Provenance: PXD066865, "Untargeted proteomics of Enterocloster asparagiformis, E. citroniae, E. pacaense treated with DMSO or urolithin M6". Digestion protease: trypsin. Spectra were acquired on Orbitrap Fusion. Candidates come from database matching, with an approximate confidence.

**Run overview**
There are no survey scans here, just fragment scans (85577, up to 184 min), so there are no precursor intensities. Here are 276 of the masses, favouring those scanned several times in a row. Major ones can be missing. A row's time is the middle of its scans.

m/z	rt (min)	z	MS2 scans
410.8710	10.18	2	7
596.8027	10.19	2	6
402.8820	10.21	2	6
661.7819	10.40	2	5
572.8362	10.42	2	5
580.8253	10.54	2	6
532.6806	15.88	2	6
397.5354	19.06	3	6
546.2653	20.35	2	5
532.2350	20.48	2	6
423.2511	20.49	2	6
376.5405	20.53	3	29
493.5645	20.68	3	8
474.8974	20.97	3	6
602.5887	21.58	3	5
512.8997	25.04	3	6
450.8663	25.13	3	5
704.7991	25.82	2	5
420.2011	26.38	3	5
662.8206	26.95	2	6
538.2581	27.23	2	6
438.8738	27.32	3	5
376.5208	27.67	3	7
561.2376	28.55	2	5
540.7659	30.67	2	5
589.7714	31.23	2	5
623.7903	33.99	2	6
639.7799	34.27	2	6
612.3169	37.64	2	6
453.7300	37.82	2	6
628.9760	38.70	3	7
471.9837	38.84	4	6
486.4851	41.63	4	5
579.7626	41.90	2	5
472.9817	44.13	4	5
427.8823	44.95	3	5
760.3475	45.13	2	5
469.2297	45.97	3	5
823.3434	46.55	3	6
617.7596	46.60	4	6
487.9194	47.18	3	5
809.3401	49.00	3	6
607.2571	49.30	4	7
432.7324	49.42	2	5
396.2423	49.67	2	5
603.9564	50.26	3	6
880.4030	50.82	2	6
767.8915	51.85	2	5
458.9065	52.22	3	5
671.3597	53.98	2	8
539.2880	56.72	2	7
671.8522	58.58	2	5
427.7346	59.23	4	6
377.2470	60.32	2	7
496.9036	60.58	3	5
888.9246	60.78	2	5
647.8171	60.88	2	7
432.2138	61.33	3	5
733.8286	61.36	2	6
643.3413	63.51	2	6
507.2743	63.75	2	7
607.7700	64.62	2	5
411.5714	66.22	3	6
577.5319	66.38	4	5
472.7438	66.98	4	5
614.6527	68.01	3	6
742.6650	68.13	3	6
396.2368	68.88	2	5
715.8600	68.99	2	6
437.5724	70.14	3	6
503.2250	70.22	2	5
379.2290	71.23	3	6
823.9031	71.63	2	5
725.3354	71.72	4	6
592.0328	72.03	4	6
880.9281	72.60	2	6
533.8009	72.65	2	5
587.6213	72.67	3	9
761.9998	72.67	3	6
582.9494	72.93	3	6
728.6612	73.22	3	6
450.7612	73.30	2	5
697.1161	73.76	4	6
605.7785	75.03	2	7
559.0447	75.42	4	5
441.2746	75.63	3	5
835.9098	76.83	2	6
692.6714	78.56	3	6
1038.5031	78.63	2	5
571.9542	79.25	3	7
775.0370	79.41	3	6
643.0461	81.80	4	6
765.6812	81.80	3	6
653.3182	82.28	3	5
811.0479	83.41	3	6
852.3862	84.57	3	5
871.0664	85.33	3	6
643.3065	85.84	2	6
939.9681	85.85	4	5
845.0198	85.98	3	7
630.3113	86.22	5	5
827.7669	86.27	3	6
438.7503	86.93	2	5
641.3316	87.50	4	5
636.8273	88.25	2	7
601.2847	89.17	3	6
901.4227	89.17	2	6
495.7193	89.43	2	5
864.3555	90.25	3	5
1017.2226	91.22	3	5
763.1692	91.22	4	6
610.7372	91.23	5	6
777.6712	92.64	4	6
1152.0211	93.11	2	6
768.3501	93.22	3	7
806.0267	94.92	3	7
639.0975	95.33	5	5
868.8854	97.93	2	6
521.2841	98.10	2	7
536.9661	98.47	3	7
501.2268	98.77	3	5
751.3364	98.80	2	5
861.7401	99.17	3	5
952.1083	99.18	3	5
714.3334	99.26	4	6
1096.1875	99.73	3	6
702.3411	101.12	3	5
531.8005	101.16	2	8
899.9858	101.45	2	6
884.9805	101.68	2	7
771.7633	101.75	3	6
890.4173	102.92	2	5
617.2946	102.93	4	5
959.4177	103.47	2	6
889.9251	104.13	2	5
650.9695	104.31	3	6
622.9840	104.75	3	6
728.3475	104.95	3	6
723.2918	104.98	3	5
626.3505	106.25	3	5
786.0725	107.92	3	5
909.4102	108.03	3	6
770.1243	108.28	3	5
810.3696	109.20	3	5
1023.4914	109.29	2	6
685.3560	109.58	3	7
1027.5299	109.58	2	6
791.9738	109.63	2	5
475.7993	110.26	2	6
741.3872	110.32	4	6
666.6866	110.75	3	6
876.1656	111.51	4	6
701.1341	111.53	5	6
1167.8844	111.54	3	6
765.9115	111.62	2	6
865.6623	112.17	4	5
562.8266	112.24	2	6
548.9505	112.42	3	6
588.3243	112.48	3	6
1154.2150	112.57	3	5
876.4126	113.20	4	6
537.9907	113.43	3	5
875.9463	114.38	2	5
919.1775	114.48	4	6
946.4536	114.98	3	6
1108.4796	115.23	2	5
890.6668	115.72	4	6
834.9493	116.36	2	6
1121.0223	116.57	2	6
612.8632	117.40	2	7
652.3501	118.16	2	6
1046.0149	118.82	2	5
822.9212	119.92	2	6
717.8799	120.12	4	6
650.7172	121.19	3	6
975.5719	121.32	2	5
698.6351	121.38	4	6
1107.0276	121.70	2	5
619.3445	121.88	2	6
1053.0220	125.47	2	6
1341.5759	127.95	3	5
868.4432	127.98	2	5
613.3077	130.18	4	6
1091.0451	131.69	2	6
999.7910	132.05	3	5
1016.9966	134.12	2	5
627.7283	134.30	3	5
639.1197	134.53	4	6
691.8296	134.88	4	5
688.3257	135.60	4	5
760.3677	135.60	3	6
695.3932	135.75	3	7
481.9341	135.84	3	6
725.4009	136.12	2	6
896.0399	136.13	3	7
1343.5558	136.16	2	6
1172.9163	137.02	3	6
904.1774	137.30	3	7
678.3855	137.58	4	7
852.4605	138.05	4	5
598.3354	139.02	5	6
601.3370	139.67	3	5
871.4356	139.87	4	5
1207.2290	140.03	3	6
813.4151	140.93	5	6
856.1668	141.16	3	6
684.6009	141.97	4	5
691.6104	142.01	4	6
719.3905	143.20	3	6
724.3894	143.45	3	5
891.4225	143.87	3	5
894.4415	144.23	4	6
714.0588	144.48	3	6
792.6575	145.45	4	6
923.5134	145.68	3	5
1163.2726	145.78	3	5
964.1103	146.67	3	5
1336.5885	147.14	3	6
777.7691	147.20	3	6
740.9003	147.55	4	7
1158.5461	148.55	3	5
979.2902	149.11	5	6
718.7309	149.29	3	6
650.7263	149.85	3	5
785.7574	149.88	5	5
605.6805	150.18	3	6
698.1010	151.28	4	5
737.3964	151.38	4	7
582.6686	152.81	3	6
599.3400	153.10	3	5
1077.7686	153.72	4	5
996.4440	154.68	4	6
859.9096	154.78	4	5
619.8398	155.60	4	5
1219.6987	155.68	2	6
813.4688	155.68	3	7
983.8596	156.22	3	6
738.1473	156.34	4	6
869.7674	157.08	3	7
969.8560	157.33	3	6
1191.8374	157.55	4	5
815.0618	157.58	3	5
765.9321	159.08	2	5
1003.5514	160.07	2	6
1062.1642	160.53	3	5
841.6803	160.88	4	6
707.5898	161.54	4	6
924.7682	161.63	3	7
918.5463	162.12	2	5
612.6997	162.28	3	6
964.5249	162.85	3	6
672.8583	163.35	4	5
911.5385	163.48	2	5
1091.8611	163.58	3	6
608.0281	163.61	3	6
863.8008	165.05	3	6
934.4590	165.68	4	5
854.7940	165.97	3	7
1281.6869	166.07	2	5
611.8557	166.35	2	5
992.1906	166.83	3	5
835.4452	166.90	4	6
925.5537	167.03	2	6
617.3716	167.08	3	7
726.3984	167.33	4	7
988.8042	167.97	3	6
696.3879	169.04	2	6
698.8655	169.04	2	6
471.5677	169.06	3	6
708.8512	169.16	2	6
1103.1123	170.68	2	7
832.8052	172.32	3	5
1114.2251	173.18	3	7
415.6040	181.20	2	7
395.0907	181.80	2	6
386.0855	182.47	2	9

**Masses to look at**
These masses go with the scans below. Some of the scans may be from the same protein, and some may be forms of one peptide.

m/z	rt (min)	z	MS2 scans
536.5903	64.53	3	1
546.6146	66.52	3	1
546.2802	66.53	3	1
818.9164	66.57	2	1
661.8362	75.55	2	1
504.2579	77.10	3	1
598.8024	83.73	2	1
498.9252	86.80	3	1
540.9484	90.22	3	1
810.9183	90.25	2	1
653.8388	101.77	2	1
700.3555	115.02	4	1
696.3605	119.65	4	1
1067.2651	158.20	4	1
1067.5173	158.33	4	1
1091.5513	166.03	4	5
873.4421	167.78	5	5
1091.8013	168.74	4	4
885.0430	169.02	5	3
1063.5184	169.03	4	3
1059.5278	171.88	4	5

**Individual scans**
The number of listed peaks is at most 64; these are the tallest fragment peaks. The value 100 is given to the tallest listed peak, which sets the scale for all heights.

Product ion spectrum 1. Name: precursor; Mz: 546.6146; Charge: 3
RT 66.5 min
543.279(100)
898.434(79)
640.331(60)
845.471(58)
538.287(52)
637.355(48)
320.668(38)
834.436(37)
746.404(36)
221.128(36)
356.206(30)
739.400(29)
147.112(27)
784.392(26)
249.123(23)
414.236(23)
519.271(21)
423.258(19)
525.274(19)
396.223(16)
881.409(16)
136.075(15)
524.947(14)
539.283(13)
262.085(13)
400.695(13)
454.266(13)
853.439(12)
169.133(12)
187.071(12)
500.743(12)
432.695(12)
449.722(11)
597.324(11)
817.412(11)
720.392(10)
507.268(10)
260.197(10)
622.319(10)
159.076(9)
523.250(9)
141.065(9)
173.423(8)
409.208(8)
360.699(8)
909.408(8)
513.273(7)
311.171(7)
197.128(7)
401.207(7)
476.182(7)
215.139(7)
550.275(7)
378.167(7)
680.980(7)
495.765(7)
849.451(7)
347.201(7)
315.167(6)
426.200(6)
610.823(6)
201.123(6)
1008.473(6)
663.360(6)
Proposed peptides:
* GEKVEPVNM(ox)VDYIK at M+1: 99%
Assigned peaks: imm(Y) 136.075 | y1 147.112 | a2 159.076 | int(PV-CO) 169.133 | b2 187.071 | int(PV) 197.128 | y2 260.197 | int(NM(ox)) 262.085 | int(PVN) 311.171 | b3 315.167 | b6^2 320.668 | int(VDY) 378.167 | b4-H2O 396.223 | b4 414.236 | y3 423.258 | y7^2 449.722 | int(KVEP) 454.266 | int(NM(ox)VD) 476.182 | b9^2 500.743 | precursor-CH4SO^3 524.947 | b5-H2O 525.274 | y4 538.287 | b5 543.279 | b10^2 550.275 | b6-H2O 622.319 | y5 637.355 | b6 640.331 | y6-CH4SO 720.392 | b7 739.400 | y6 784.392 | y7-CH4SO 834.436 | b8 853.439 | y7-NH3 881.409 | y7 898.434

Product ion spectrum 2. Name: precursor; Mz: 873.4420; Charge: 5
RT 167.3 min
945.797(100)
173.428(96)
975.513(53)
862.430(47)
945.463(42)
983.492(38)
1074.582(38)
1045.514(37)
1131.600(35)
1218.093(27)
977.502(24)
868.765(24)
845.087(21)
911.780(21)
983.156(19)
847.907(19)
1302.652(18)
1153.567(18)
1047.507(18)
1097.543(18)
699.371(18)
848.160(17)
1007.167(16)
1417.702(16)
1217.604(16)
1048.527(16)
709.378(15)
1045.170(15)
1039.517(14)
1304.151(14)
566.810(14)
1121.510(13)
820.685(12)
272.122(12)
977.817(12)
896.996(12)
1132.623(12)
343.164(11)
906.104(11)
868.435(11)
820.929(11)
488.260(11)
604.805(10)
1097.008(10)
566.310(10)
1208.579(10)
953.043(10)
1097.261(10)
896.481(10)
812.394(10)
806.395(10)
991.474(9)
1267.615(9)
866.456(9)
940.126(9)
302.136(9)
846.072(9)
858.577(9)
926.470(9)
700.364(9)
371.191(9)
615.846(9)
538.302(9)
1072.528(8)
Proposed peptides:
* KVNEDIYLVGVDALTEAVQNVLEDKQTGTVFNDHFSQAR: 90%
Assigned peaks: int(TEA) 302.136 | int(VNE) 343.164 | int(VGVD) 371.191 | b8^2 488.260 | b10^2 566.310 | b10^2+i 566.810 | b11^2 615.846 | b6 699.371 | b13-NH3^2 700.364 | y22^3 845.087 | b7 862.430 | y15^2 868.435 | y23^3 868.765 | y24^3 911.780 | y25^3 945.463 | y25^3+i 945.797 | b8 975.513 | y26^3 983.156 | y26^3+i 983.492 | y28^3 1045.170 | y28^3+i 1045.514 | b29^3 1048.527 | b9 1074.582 | y9 1121.510 | b10 1131.600 | y20^2 1153.567 | y21-H2O^2 1208.579 | y21^2 1217.604 | y23^2 1302.652 | y25^2 1417.702

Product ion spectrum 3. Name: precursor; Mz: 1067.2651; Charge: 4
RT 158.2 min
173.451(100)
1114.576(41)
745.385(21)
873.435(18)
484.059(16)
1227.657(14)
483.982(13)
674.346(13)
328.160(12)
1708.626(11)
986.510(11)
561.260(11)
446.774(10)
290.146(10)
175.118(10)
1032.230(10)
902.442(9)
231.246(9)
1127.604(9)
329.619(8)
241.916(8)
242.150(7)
Proposed peptides:
* AQQIAQDALNQYGDKIEVIFC[+58.0055]NNDAM[+15.9949]ALGALQAIEAADR: 90%
Assigned peaks: y1 175.118 | int(QI) 242.150 | y2 290.146 | b3 328.160 | y5 561.260 | y6 674.346 | y7 745.385 | y8 873.435 | y9 986.510 | y11 1114.576 | y12 1227.657

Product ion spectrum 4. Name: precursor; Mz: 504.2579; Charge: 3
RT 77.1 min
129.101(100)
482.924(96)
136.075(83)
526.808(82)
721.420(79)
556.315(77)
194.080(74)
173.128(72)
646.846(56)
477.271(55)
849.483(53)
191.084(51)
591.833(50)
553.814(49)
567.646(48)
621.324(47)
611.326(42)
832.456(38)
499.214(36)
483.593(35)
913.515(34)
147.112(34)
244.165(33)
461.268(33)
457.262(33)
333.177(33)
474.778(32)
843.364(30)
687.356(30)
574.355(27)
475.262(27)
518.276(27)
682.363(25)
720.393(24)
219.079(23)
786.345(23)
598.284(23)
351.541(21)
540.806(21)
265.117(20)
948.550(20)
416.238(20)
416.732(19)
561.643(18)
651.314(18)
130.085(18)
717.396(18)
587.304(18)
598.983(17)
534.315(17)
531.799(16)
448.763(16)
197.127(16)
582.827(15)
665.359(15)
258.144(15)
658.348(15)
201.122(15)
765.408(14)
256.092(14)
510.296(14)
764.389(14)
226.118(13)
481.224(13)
Proposed peptides:
* M(ox)AADSAVQFLKGEK: 99%
Assigned peaks: y1-H2O 129.101 | y1-NH3 130.085 | y1 147.112 | a2 191.084 | b2 219.079 | b3-CH4SO 226.118 | y2-H2O 258.144 | y3 333.177 | y7-H2O^2 416.238 | y7-NH3^2 416.732 | y4 461.268 | y8^2 474.778 | precursor-CH4SO^3 482.924 | b6-CH4SO 499.214 | y9^2 510.296 | y10^2 553.814 | y5 574.355 | b7-CH4SO 598.284 | y11^2 611.326 | y12^2 646.846 | y13^2 682.363 | y6 721.420 | y7-NH3 832.456 | y7 849.483 | y8 948.550

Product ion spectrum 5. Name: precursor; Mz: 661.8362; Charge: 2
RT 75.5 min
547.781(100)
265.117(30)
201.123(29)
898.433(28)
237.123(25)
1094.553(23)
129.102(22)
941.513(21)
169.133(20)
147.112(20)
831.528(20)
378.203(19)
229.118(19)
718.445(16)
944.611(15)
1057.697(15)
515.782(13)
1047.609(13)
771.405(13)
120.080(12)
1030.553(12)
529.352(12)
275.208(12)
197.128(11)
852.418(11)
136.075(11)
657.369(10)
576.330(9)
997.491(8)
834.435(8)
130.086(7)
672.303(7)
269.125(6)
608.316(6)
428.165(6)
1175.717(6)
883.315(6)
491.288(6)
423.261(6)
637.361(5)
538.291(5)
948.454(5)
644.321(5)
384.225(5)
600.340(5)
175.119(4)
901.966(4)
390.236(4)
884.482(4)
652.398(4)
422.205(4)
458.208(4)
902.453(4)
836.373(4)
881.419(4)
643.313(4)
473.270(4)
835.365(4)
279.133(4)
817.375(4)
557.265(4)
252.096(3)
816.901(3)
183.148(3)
Proposed peptides:
* VEPVNM(ox)VDYIK: 99%
Assigned peaks: y1-H2O 129.102 | y1-NH3 130.086 | imm(Y) 136.075 | y1 147.112 | a2 201.123 | b2 229.118 | y3 423.261 | int(PVNM(ox)) 458.208 | y9-CH4SO^2 515.782 | y4 538.291 | y9^2 547.781 | y5 637.361 | int(PVNM(ox)VD) 672.303 | y7-CH4SO 834.435 | y7-NH3 881.419 | y7 898.433 | y8 997.491 | y9-CH4SO 1030.553 | y9 1094.553
Another precursor seems to contribute: TYLLLSLKDKK, 2+, precursor 661.41. Ions: b2 265.117 | y2 275.208 | b3 378.203 | y3 390.236 | b4 491.288 | y6 718.445 | y7 831.528 | y8 944.611 | b9 1047.609 | y9 1057.697

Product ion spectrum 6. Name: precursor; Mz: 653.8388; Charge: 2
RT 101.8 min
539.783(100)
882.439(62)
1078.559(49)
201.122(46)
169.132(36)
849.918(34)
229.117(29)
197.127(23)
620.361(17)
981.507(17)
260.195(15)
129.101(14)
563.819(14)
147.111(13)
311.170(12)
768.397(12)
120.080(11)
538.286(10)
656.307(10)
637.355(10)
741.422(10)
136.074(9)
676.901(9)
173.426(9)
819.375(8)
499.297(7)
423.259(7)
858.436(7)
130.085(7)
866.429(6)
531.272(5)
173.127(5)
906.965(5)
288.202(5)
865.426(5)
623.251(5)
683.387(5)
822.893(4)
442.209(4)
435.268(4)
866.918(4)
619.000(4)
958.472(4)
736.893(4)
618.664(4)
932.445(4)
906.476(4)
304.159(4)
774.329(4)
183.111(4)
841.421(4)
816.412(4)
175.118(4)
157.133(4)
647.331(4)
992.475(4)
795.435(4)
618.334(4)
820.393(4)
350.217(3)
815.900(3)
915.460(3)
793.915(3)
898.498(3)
Relative to scan 5, the neutral mass is about 15.99 Da lighter. Recurring here: scan 5's b2, y1, y3, y4 and y5. Moved by the same mass, divided by the ion's charge: scan 5's y7 to 882.439, y8 to 981.507, y9 to 1078.559, y9^2 to 539.783.
Proposed peptides:
* VEPVNMVDYIK: 99%
Assigned peaks: y1-H2O 129.101 | y1-NH3 130.085 | imm(Y) 136.074 | y1 147.111 | int(PV-CO) 169.132 | int(PV) 197.127 | a2 201.122 | b2 229.117 | y2 260.195 | int(PVN) 311.170 | y3 423.259 | int(PVNM) 442.209 | y9-NH3^2 531.272 | y4 538.286 | y9^2 539.783 | y5 637.355 | int(PVNMVD) 656.307 | y6 768.397 | y7 882.439 | y8 981.507 | y9 1078.559

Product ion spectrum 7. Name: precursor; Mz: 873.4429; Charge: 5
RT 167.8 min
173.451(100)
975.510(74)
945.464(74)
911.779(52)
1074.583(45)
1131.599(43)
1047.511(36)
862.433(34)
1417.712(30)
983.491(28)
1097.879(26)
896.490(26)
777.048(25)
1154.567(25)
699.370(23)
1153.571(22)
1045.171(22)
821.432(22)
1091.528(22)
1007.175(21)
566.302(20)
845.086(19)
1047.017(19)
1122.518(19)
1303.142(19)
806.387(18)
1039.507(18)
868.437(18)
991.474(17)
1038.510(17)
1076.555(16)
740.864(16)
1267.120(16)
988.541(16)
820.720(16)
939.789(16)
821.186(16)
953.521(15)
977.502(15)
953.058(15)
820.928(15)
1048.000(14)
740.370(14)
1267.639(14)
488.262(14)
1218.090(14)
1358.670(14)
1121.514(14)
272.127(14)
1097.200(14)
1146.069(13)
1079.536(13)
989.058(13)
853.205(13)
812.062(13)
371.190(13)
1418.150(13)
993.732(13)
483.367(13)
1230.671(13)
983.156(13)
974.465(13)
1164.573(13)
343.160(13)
The same precursor as scan 2 and at about the same time. Shared peaks include scan 2's y15^2, y20^2, y22^3, y24^3, y25^2, y25^3, y26^3 and y28^3.
Proposed peptides:
* KVNEDIYLVGVDALTEAVQNVLEDKQTGTVFNDHFSQAR: 90%
Assigned peaks: int(VNE) 343.160 | int(VGVD) 371.190 | b8^2 488.262 | b10^2 566.302 | b6 699.370 | y21^3 812.062 | y22^3 845.086 | b7 862.433 | y15^2 868.437 | y24^3 911.779 | y25^3 945.464 | b8 975.510 | y26^3 983.156 | y26^3+i 983.491 | y18-NH3^2 1038.510 | y28^3 1045.171 | y18^2 1047.017 | y18^2+i 1047.511 | b9 1074.583 | y30^3 1097.200 | y9 1121.514 | y9+i 1122.518 | b10 1131.599 | y20^2 1153.571 | b11 1230.671 | y22^2 1267.120 | y24-NH3^2 1358.670 | y25^2 1417.712

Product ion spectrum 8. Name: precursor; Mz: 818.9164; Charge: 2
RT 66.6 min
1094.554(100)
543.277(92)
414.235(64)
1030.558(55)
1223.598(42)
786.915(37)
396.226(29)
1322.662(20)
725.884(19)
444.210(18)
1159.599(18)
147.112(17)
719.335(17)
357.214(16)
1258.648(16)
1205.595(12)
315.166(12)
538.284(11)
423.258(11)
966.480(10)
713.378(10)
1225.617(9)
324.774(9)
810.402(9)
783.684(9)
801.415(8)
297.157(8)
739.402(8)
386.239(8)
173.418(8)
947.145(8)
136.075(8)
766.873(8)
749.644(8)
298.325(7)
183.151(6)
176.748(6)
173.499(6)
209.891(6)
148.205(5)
Relative to scan 5, the neutral mass is about 314.16 Da heavier. Recurring here: that scan's y1, y3, y4 and y9. Shifted by that mass: scan 5's b2 to 543.277 (b5 here).
Proposed peptides:
* GEKVEPVNM(ox)VDYIK: 99%
Assigned peaks: imm(Y) 136.075 | y1 147.112 | b3-H2O 297.157 | b3 315.166 | int(EKV) 357.214 | a4 386.239 | b4-H2O 396.226 | b4 414.235 | y3 423.258 | y4 538.284 | b5 543.277 | y12^2 725.884 | b7 739.402 | precursor-CH4SO^2 786.915 | precursor-NH3^2 810.402 | y9-CH4SO 1030.558 | y9 1094.554 | y10-CH4SO 1159.599 | y10-H2O 1205.595 | y10 1223.598 | y11 1322.662

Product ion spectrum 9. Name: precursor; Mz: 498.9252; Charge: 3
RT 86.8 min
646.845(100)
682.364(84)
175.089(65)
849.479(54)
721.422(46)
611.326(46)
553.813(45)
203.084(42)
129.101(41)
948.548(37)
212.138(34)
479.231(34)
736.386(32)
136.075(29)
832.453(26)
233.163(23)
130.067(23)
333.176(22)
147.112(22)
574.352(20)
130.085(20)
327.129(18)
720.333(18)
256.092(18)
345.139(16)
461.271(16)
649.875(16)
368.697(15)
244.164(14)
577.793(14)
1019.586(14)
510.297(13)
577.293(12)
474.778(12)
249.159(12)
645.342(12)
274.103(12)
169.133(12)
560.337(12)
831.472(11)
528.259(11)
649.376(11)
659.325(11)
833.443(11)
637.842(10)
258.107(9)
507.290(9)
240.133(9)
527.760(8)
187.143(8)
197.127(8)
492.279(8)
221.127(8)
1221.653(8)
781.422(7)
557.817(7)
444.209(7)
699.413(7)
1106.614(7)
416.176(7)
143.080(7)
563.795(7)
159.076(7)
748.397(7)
Compared with scan 4, this peptide measures about 16.00 Da lighter. The peaks in common include scan 4's y7, y8, y8^2, y9^2, y10^2, y11^2, y12^2 and y13^2. Shifted by that mass: that scan's b2 to 203.084.
Proposed peptides:
* MAADSAVQFLKGEK: 99%
Assigned peaks: y1-H2O 129.101 | y2-NH3^2 130.067 | y1-NH3 130.085 | int(AA) 143.080 | y1 147.112 | int(SA) 159.076 | a2 175.089 | b2 203.084 | int(ADS-H2O) 256.092 | int(AAD) 258.107 | int(ADS) 274.103 | y3 333.176 | int(AADS) 345.139 | y4 461.271 | y8^2 474.778 | y9^2 510.297 | y10^2 553.813 | y5 574.352 | y11^2 611.326 | y12-H2O^2 637.842 | y12^2 646.845 | y13^2 682.364 | y6 721.422 | y7-H2O 831.472 | y7-NH3 832.453 | y7 849.479 | y8 948.548 | y9 1019.586 | y10 1106.614 | y11 1221.653

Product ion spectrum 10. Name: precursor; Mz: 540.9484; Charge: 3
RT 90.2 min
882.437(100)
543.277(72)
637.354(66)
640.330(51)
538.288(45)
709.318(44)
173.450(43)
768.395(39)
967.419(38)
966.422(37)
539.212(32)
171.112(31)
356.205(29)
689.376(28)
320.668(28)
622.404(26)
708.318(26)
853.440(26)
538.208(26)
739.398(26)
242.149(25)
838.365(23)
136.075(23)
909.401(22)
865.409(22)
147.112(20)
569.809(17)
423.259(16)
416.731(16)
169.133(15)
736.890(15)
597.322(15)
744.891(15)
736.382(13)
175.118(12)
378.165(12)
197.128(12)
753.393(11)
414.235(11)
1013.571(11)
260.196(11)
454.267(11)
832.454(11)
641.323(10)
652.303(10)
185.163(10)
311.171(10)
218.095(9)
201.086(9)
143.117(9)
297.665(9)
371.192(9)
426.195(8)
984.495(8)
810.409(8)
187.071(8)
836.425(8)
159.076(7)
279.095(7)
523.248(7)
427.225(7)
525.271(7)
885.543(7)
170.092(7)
Relative to scan 8, the neutral mass is about 15.99 Da lighter. Recurring here: that scan's b4, b5, b7, y1, y3 and y4.
Proposed peptides:
* GEKVEPVNMVDYIK: 99%
Assigned peaks: imm(Y) 136.075 | y1 147.112 | a2 159.076 | int(PV-CO) 169.133 | b2 187.071 | int(PV) 197.128 | y2 260.196 | int(DY) 279.095 | int(PVN) 311.171 | b6^2 320.668 | int(VDY) 378.165 | b4 414.235 | y3 423.259 | b8^2 427.225 | int(KVEP) 454.267 | b5-H2O 525.271 | y4 538.288 | b5 543.277 | y5 637.354 | b6 640.330 | b7 739.398 | y6 768.395 | b8 853.440 | y7-NH3 865.409 | y7 882.437

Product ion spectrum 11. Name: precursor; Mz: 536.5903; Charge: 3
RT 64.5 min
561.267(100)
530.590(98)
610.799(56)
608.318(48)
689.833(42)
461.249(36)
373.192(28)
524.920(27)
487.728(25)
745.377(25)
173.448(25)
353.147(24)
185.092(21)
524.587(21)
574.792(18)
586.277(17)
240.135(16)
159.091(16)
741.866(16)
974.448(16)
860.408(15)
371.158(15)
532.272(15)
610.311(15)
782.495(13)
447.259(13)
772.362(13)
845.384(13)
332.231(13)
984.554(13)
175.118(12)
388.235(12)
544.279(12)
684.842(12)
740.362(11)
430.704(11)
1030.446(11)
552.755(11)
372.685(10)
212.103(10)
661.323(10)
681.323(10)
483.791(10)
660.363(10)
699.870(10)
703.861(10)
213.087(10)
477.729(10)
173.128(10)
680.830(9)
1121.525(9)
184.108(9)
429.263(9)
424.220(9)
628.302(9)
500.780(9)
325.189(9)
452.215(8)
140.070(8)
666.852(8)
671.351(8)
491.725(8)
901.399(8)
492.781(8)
Proposed peptides:
* QTGTVFNDHFSQAR: 99%
Assigned peaks: y1 175.118 | b2-H2O 212.103 | b2-NH3 213.087 | b4-NH3 371.158 | y6^2 373.192 | y7^2 430.704 | y4 461.249 | y8^2 487.728 | b9-H2O^2 491.725 | precursor-H2O^3 530.590 | y9-NH3^2 552.755 | y9^2 561.267 | y5 608.318 | y10^2 610.799 | y11^2 661.323 | y12-H2O^2 680.830 | y12-NH3^2 681.323 | y12^2 689.833 | y13^2 740.362 | y6 745.377 | b8-H2O 845.384 | y7 860.408 | y8 974.448 | y9 1121.525

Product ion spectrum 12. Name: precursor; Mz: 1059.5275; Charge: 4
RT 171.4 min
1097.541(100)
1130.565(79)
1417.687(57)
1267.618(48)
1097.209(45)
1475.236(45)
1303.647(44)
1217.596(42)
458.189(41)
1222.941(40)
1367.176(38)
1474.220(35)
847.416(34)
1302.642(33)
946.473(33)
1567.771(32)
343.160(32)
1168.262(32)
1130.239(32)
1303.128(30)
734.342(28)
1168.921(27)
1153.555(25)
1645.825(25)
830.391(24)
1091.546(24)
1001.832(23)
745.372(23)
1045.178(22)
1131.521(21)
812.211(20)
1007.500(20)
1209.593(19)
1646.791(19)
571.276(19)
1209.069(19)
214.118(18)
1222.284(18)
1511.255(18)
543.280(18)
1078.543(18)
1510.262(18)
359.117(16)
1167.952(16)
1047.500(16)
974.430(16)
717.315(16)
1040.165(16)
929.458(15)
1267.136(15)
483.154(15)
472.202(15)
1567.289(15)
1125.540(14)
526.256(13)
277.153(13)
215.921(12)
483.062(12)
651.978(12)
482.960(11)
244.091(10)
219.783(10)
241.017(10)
Against scan 2, the neutral mass is about 128.09 Da lighter. Shared peaks include that scan's y20^2, y23^2, y25^2 and y28^3. Moved by the same mass: that scan's b6 to 571.276 (b5 here), b7 to 734.342 (b6 here), b8 to 847.416 (b7 here), b9 to 946.473 (b8 here).
Proposed peptides:
* VNEDIYLVGVDALTEAVQNVLEDKQTGTVFNDHFSQAR: 90%
Assigned peaks: b2 214.118 | int(NE) 244.091 | int(IY) 277.153 | b3 343.160 | int(NED) 359.117 | b4 458.189 | int(NEDI) 472.202 | a5 543.280 | b5 571.276 | b6-NH3 717.315 | b6 734.342 | y6 745.372 | b7-NH3 830.391 | b7 847.416 | b8-NH3 929.458 | b8 946.473 | y8 974.430 | y28^3 1045.178 | y30^3 1097.209 | y30^3+i 1097.541 | y31^3 1130.239 | y31^3+i 1130.565 | y20^2 1153.555 | y21-NH3^2 1209.069 | b11 1217.596 | y33^3 1222.284 | y22^2 1267.136 | y23^2 1302.642 | y24^2 1367.176 | y25^2 1417.687 | y26^2 1474.220 | y28^2 1567.289

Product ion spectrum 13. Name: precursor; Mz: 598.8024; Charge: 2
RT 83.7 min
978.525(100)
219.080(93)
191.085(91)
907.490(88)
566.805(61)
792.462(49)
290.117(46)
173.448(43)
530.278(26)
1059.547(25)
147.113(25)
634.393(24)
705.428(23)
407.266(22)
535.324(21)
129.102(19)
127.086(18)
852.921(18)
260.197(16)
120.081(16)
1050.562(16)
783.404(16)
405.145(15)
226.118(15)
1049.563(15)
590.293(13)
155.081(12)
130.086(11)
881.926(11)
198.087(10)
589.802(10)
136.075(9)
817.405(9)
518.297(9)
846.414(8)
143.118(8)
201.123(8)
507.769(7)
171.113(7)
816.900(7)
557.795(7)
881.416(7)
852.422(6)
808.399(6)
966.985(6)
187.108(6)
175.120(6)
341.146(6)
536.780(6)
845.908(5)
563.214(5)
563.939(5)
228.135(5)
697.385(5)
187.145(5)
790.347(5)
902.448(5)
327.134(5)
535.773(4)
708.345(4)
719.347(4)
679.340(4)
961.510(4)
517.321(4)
Against scan 4, the neutral mass is about 314.16 Da lighter. Recurring here: that scan's b2 and y1. Shifted by that mass: scan 4's y5 to 260.197 (y2 here), y6 to 407.266 (y3 here), y7 to 535.324 (y4 here), y8 to 634.393 (y5 here).
Proposed peptides:
* M(ox)AADSAVQFLK: 99%
Assigned peaks: imm(F) 120.081 | y1-H2O 129.102 | y1-NH3 130.086 | int(AV-CO) 143.118 | y1 147.113 | b2-CH4SO 155.081 | int(AV) 171.113 | a2 191.085 | b2 219.080 | b3-CH4SO 226.118 | int(VQ) 228.135 | y2 260.197 | b3 290.117 | b4-CH4SO 341.146 | b4 405.145 | y3 407.266 | y4-NH3 518.297 | y4 535.324 | b6 563.214 | precursor-CH4SO^2 566.805 | precursor-H2O^2 589.802 | precursor-NH3^2 590.293 | y5 634.393 | y6 705.428 | b8 790.347 | y7 792.462 | y8 907.490 | y9 978.525 | y10 1049.563 | y10+i 1050.562

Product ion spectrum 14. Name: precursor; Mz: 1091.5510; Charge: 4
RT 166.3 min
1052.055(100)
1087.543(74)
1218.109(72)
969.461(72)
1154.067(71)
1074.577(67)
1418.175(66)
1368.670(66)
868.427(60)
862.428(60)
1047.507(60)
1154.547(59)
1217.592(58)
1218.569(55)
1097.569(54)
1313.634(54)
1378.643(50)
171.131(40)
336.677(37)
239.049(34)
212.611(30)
Same neutral mass as scan 2, in a different charge state. The peaks in common include that scan's b7, b9, y15^2 and y21^2.
Proposed peptides:
* KVNEDIYLVGVDALTEAVQNVLEDKQTGTVFNDHFSQAR: 60%
Assigned peaks: b7 862.428 | y15^2 868.427 | b9 1074.577 | y19-H2O^2 1087.543 | y21^2 1217.592 | y12 1378.643

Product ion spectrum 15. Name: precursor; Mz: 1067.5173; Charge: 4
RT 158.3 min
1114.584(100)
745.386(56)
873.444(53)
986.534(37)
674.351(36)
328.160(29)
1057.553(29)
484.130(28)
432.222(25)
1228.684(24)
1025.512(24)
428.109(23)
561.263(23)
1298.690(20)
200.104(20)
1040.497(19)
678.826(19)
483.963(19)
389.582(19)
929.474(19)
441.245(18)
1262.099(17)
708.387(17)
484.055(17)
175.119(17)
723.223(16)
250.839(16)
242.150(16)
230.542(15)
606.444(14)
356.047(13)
Proposed peptides:
* AQQIAQDALNQYGDKIEVIFC[+58.0055]NNDAM[+15.9949]ALGALQAIEAADR at M+1: 85%
Assigned peaks: y1 175.119 | b2 200.104 | int(QI) 242.150 | b3 328.160 | y4 432.222 | b4 441.245 | y5 561.263 | y6 674.351 | y7 745.386 | y8 873.444 | y9 986.534 | y10 1057.553 | y11 1114.584 | y13 1298.690

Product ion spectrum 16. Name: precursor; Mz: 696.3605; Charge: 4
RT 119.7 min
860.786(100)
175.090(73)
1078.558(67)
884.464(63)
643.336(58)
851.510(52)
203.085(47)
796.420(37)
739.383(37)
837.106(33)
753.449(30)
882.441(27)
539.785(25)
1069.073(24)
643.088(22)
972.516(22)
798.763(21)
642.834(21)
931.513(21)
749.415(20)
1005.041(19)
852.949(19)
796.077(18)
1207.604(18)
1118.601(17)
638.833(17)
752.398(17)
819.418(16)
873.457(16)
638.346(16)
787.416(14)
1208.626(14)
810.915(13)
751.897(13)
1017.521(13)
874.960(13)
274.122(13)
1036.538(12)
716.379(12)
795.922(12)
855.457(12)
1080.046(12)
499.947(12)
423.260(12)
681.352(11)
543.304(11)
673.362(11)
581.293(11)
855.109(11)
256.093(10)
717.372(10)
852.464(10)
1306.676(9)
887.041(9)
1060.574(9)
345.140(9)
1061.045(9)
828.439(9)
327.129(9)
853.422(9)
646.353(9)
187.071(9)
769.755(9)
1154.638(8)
Relative to scan 6, the neutral mass is about 1475.75 Da heavier. The peaks in common include scan 6's y3, y7, y9 and y9^2.
Proposed peptides:
* MAADSAVQFLKGEKVEPVNMVDYIK: 99%
Assigned peaks: a2 175.090 | int(AD) 187.071 | b2 203.085 | b3 274.122 | int(AADS) 345.140 | y3 423.260 | y9^2 539.785 | y20^3 769.755 | y21^3 798.763 | y14^2 810.915 | y22^3 837.106 | y23^3 860.786 | y15^2 874.960 | y7 882.441 | y24^3 884.464 | y16^2 931.513 | y17^2 1005.041 | y18^2 1069.073 | y9 1078.558 | y19^2 1118.601 | y10 1207.604 | y11 1306.676

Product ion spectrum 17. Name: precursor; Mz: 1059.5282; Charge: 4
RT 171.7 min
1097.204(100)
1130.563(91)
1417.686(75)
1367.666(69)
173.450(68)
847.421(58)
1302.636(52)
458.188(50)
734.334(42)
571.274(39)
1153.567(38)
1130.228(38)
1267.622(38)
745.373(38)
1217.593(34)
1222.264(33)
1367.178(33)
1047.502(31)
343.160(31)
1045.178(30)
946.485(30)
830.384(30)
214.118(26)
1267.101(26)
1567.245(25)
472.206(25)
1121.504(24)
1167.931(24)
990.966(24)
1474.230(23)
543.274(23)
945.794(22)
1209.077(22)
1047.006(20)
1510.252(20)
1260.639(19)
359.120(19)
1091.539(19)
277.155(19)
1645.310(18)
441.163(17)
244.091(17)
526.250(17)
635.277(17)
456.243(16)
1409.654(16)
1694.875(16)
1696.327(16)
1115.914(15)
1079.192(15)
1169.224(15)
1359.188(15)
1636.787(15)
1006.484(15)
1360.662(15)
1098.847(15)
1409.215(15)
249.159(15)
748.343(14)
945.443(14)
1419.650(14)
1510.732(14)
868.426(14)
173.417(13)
The same precursor as scan 12 and at about the same time. Recurring here: that scan's y23^2, y24^2, y25^2, y26^2, y28^3, y30^3, y31^3 and y33^3.
Proposed peptides:
* VNEDIYLVGVDALTEAVQNVLEDKQTGTVFNDHFSQAR: 99%
Assigned peaks: b2 214.118 | int(NE) 244.091 | int(IY-CO) 249.159 | int(IY) 277.155 | b3 343.160 | int(NED) 359.120 | b4-NH3 441.163 | int(NVLE) 456.243 | b4 458.188 | int(NEDI) 472.206 | a5 543.274 | b5 571.274 | b6 734.334 | y6 745.373 | b7-NH3 830.384 | b7 847.421 | y15^2 868.426 | y25^3 945.443 | b8 946.485 | y28^3 1045.178 | y18^2 1047.006 | y18^2+i 1047.502 | y30^3 1097.204 | y9 1121.504 | y31^3 1130.228 | y31^3+i 1130.563 | y20^2 1153.567 | y32^3 1167.931 | y21-NH3^2 1209.077 | b11 1217.593 | y33^3 1222.264 | y22^2 1267.101 | y23^2 1302.636 | y12-H2O 1360.662 | y24^2 1367.178 | y25^2 1417.686 | y26^2 1474.230 | y28^2 1567.245 | y30-NH3^2 1636.787 | y30^2 1645.310

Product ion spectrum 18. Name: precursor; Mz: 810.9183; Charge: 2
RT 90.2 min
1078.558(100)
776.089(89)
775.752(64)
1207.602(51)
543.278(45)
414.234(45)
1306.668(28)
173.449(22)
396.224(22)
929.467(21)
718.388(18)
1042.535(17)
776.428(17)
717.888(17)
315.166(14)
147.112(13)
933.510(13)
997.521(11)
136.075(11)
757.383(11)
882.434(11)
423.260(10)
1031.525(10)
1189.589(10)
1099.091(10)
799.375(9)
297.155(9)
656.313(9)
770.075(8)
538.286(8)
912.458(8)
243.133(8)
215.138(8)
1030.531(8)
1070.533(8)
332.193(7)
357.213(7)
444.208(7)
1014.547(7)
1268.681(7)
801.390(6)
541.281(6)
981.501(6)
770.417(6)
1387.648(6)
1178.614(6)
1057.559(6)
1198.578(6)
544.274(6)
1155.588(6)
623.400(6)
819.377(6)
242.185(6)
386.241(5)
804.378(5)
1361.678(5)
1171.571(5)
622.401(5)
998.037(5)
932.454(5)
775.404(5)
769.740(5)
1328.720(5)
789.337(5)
Same neutral mass as scan 10, at another charge and at about the same time. Shared peaks include scan 10's b4, b5, y1, y3, y4 and y7.
Proposed peptides:
* GEKVEPVNMVDYIK: 99%
Assigned peaks: imm(Y) 136.075 | y1 147.112 | y2-H2O 242.185 | b3-H2O 297.155 | b3 315.166 | int(EKV) 357.213 | a4 386.241 | b4-H2O 396.224 | b4 414.234 | y3 423.260 | y4 538.286 | int(PVNMV) 541.281 | b5 543.278 | y12^2 717.888 | y12^2+i 718.388 | y7 882.434 | y8 981.501 | y9 1078.558 | y10-H2O 1189.589 | b11 1198.578 | y10 1207.602 | y11 1306.668

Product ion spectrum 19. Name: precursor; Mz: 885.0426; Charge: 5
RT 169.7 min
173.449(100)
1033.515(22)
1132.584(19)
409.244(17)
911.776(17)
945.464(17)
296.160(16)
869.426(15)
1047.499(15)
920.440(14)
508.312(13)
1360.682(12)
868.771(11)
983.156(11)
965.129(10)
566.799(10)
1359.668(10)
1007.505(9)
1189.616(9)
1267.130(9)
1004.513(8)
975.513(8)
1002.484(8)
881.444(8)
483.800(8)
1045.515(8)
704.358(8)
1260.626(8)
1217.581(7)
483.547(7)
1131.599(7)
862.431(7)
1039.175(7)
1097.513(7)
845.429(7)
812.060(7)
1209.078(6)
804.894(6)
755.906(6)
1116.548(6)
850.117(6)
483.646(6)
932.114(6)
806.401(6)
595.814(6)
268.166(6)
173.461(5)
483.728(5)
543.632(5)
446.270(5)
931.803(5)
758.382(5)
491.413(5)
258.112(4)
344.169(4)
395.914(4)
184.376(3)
Proposed peptides:
* K(cm)VNEDIYLVGVDALTEAVQNVLEDKQTGTVFNDHFSQAR: 35%
Assigned peaks: b2-H2O 268.166 | b9^2 566.799 | y21^3 812.060 | y23^3 868.771 | precursor-H2O^5 881.444 | y24^3 911.776 | b7 920.440 | y25^3 945.464 | y26^3 983.156 | b8 1033.515 | b9 1132.584 | b10 1189.616 | y21-NH3^2 1209.078 | y21^2 1217.581 | y22^2 1267.130

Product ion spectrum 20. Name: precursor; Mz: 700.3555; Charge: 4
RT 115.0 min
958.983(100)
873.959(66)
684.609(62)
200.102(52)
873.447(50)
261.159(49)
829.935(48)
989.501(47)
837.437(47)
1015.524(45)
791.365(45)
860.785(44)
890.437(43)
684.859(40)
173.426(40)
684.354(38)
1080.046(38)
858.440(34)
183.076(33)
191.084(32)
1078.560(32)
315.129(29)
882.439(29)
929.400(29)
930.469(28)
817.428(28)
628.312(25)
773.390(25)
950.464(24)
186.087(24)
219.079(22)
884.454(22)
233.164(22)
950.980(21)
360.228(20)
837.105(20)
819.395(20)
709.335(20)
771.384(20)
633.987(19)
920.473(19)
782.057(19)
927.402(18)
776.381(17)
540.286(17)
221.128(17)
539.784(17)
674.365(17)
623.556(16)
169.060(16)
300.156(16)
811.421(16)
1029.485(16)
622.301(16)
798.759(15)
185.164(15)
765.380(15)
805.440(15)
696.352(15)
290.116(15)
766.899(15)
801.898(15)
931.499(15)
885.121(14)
Relative to scan 16, the neutral mass is about 15.98 Da heavier. Recurring here: scan 16's y7, y9, y9^2, y16^2, y21^3, y22^3, y23^3 and y24^3.
Proposed peptides:
* M(ox)AADSAVQFLKGEKVEPVNMVDYIK: 90%
Assigned peaks: a2 191.084 | b2 219.079 | b3 290.116 | y9^2 539.784 | y9^2+i 540.286 | precursor-CH4SO^4 684.354 | precursor-CH4SO^4+i 684.609 | precursor-CH4SO^4+2i 684.859 | y13-H2O^2 773.390 | y21^3 798.759 | y14-H2O^2 801.898 | y22^3 837.105 | y22^3+i 837.437 | y23^3 860.785 | y7 882.439 | y24^3 884.454 | y16^2 931.499 | b18-NH3^2 950.464 | b18^2 958.983 | y9 1078.560

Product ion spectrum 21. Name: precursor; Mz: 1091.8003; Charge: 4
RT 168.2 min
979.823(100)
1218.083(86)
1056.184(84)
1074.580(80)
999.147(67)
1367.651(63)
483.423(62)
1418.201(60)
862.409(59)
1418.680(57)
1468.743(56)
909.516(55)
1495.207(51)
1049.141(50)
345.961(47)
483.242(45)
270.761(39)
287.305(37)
Proposed peptides:
* KVNEDIYLVGVDALTEAVQN(deam)VLEDKQTGTVFNDHFSQAR: 30%
* KVNEDIYLVGVDALTEAVQNVLEDKQTGTVFN(deam)DHFSQAR: 20%
Assigned peaks under the best match: b9 1074.580 | y21^2 1218.083 | y24^2 1367.651 | y25^2 1418.201

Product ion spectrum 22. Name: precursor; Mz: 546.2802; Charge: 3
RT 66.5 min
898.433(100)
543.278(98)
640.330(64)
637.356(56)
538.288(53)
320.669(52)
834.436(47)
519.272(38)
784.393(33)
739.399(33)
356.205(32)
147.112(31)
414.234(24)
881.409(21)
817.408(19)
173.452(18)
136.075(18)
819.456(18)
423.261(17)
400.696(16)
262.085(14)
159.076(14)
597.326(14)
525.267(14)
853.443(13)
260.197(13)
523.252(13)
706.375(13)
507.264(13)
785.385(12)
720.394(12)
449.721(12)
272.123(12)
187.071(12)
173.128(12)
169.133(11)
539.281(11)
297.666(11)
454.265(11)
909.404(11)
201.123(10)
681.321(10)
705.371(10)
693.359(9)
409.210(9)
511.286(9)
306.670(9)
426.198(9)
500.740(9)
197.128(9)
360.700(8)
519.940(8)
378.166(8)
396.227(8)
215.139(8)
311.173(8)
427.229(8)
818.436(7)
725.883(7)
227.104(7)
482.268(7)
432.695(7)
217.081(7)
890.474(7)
Same neutral mass as scan 8, in a different charge state and at about the same time. Shared peaks include scan 8's b4, b5, b7, y1, y3, y4 and y12^2.
Proposed peptides:
* GEKVEPVNM(ox)VDYIK: 99%
Assigned peaks: imm(Y) 136.075 | y1 147.112 | a2 159.076 | int(PV-CO) 169.133 | b2 187.071 | int(PV) 197.128 | int(EP) 227.104 | y2 260.197 | int(NM(ox)) 262.085 | int(PVN) 311.173 | b6^2 320.669 | int(VDY) 378.166 | b4-H2O 396.227 | b4 414.234 | y3 423.261 | b8^2 427.229 | y7^2 449.721 | int(KVEP) 454.265 | b9^2 500.740 | b5-H2O 525.267 | y4 538.288 | b5 543.278 | y5 637.356 | b6 640.330 | y6-CH4SO 720.394 | y12^2 725.883 | b7 739.399 | y6 784.393 | y7-CH4SO 834.436 | b8 853.443 | y7-NH3 881.409 | y7 898.433

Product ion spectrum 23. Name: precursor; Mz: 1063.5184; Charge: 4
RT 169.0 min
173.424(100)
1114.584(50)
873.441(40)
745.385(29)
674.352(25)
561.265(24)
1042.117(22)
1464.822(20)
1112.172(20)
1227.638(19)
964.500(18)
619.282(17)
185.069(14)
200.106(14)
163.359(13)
Proposed peptides:
* AQQIAQDALNQYGDKIEVIFC[+58.0055]NNDAMALGALQAIEAADR at M+1: 60%
Assigned peaks: b2 200.106 | y5 561.265 | y6 674.352 | y7 745.385 | y8 873.441 | y11 1114.584

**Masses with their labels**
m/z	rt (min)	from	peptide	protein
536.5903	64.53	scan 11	QTGTVFNDHFSQAR	D-galactose/methyl-galactoside binding periplasmic protein MglB (A0A3E2VFC3)
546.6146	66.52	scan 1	GEKVEPVNM(ox)VDYIK at M+1	D-galactose/methyl-galactoside binding periplasmic protein MglB (A0A3E2VFC3)
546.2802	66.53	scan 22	GEKVEPVNM(ox)VDYIK	D-galactose/methyl-galactoside binding periplasmic protein MglB (A0A3E2VFC3)
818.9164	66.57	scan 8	GEKVEPVNM(ox)VDYIK	D-galactose/methyl-galactoside binding periplasmic protein MglB (A0A3E2VFC3)
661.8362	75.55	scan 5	VEPVNM(ox)VDYIK	D-galactose/methyl-galactoside binding periplasmic protein MglB (A0A3E2VFC3)
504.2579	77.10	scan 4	M(ox)AADSAVQFLKGEK	D-galactose/methyl-galactoside binding periplasmic protein MglB (A0A3E2VFC3)
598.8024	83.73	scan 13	M(ox)AADSAVQFLK	D-galactose/methyl-galactoside binding periplasmic protein MglB (A0A3E2VFC3)
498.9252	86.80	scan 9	MAADSAVQFLKGEK	D-galactose/methyl-galactoside binding periplasmic protein MglB (A0A3E2VFC3)
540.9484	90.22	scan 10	GEKVEPVNMVDYIK	D-galactose/methyl-galactoside binding periplasmic protein MglB (A0A3E2VFC3)
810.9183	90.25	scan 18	GEKVEPVNMVDYIK	D-galactose/methyl-galactoside binding periplasmic protein MglB (A0A3E2VFC3)
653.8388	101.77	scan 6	VEPVNMVDYIK	D-galactose/methyl-galactoside binding periplasmic protein MglB (A0A3E2VFC3)
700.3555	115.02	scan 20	M(ox)AADSAVQFLKGEKVEPVNMVDYIK	D-galactose/methyl-galactoside binding periplasmic protein MglB (A0A3E2VFC3)
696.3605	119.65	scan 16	MAADSAVQFLKGEKVEPVNMVDYIK	D-galactose/methyl-galactoside binding periplasmic protein MglB (A0A3E2VFC3)
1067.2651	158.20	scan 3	AQQIAQDALNQYGDKIEVIFC[+58.0055]NNDAM[+15.9949]ALGALQAIEAADR	D-galactose/methyl-galactoside binding periplasmic protein MglB (A0A3E2VFC3)
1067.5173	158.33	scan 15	AQQIAQDALNQYGDKIEVIFC[+58.0055]NNDAM[+15.9949]ALGALQAIEAADR at M+1	D-galactose/methyl-galactoside binding periplasmic protein MglB (A0A3E2VFC3)
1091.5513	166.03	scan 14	KVNEDIYLVGVDALTEAVQNVLEDKQTGTVFNDHFSQAR (uncertain)	D-galactose/methyl-galactoside binding periplasmic protein MglB (A0A3E2VFC3), if the peptide is right
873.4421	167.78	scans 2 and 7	KVNEDIYLVGVDALTEAVQNVLEDKQTGTVFNDHFSQAR	D-galactose/methyl-galactoside binding periplasmic protein MglB (A0A3E2VFC3)
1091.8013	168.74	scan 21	KVNEDIYLVGVDALTEAVQN(deam)VLEDKQTGTVFNDHFSQAR (only a guess)	D-galactose/methyl-galactoside binding periplasmic protein MglB (A0A3E2VFC3), if the peptide is right
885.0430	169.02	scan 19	K(cm)VNEDIYLVGVDALTEAVQNVLEDKQTGTVFNDHFSQAR (only a guess)	D-galactose/methyl-galactoside binding periplasmic protein MglB (A0A3E2VFC3), if the peptide is right
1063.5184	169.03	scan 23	AQQIAQDALNQYGDKIEVIFC[+58.0055]NNDAMALGALQAIEAADR at M+1 (uncertain)	D-galactose/methyl-galactoside binding periplasmic protein MglB (A0A3E2VFC3), if the peptide is right
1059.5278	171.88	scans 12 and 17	VNEDIYLVGVDALTEAVQNVLEDKQTGTVFNDHFSQAR	D-galactose/methyl-galactoside binding periplasmic protein MglB (A0A3E2VFC3)

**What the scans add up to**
- Scans 1, 2, 3, 4, 5, 6, 7, 8, 9, 10, 11, 12, 13, 15, 16, 17, 18, 20 and 22: 9 peptides of D-galactose/methyl-galactoside binding periplasmic protein MglB (ABID13_000051, A0A3E2VFC3, Enterocloster citroniae). These scans cover residues 259-361 of its 375 residues. Scans 14, 19, 21 and 23 may belong here too.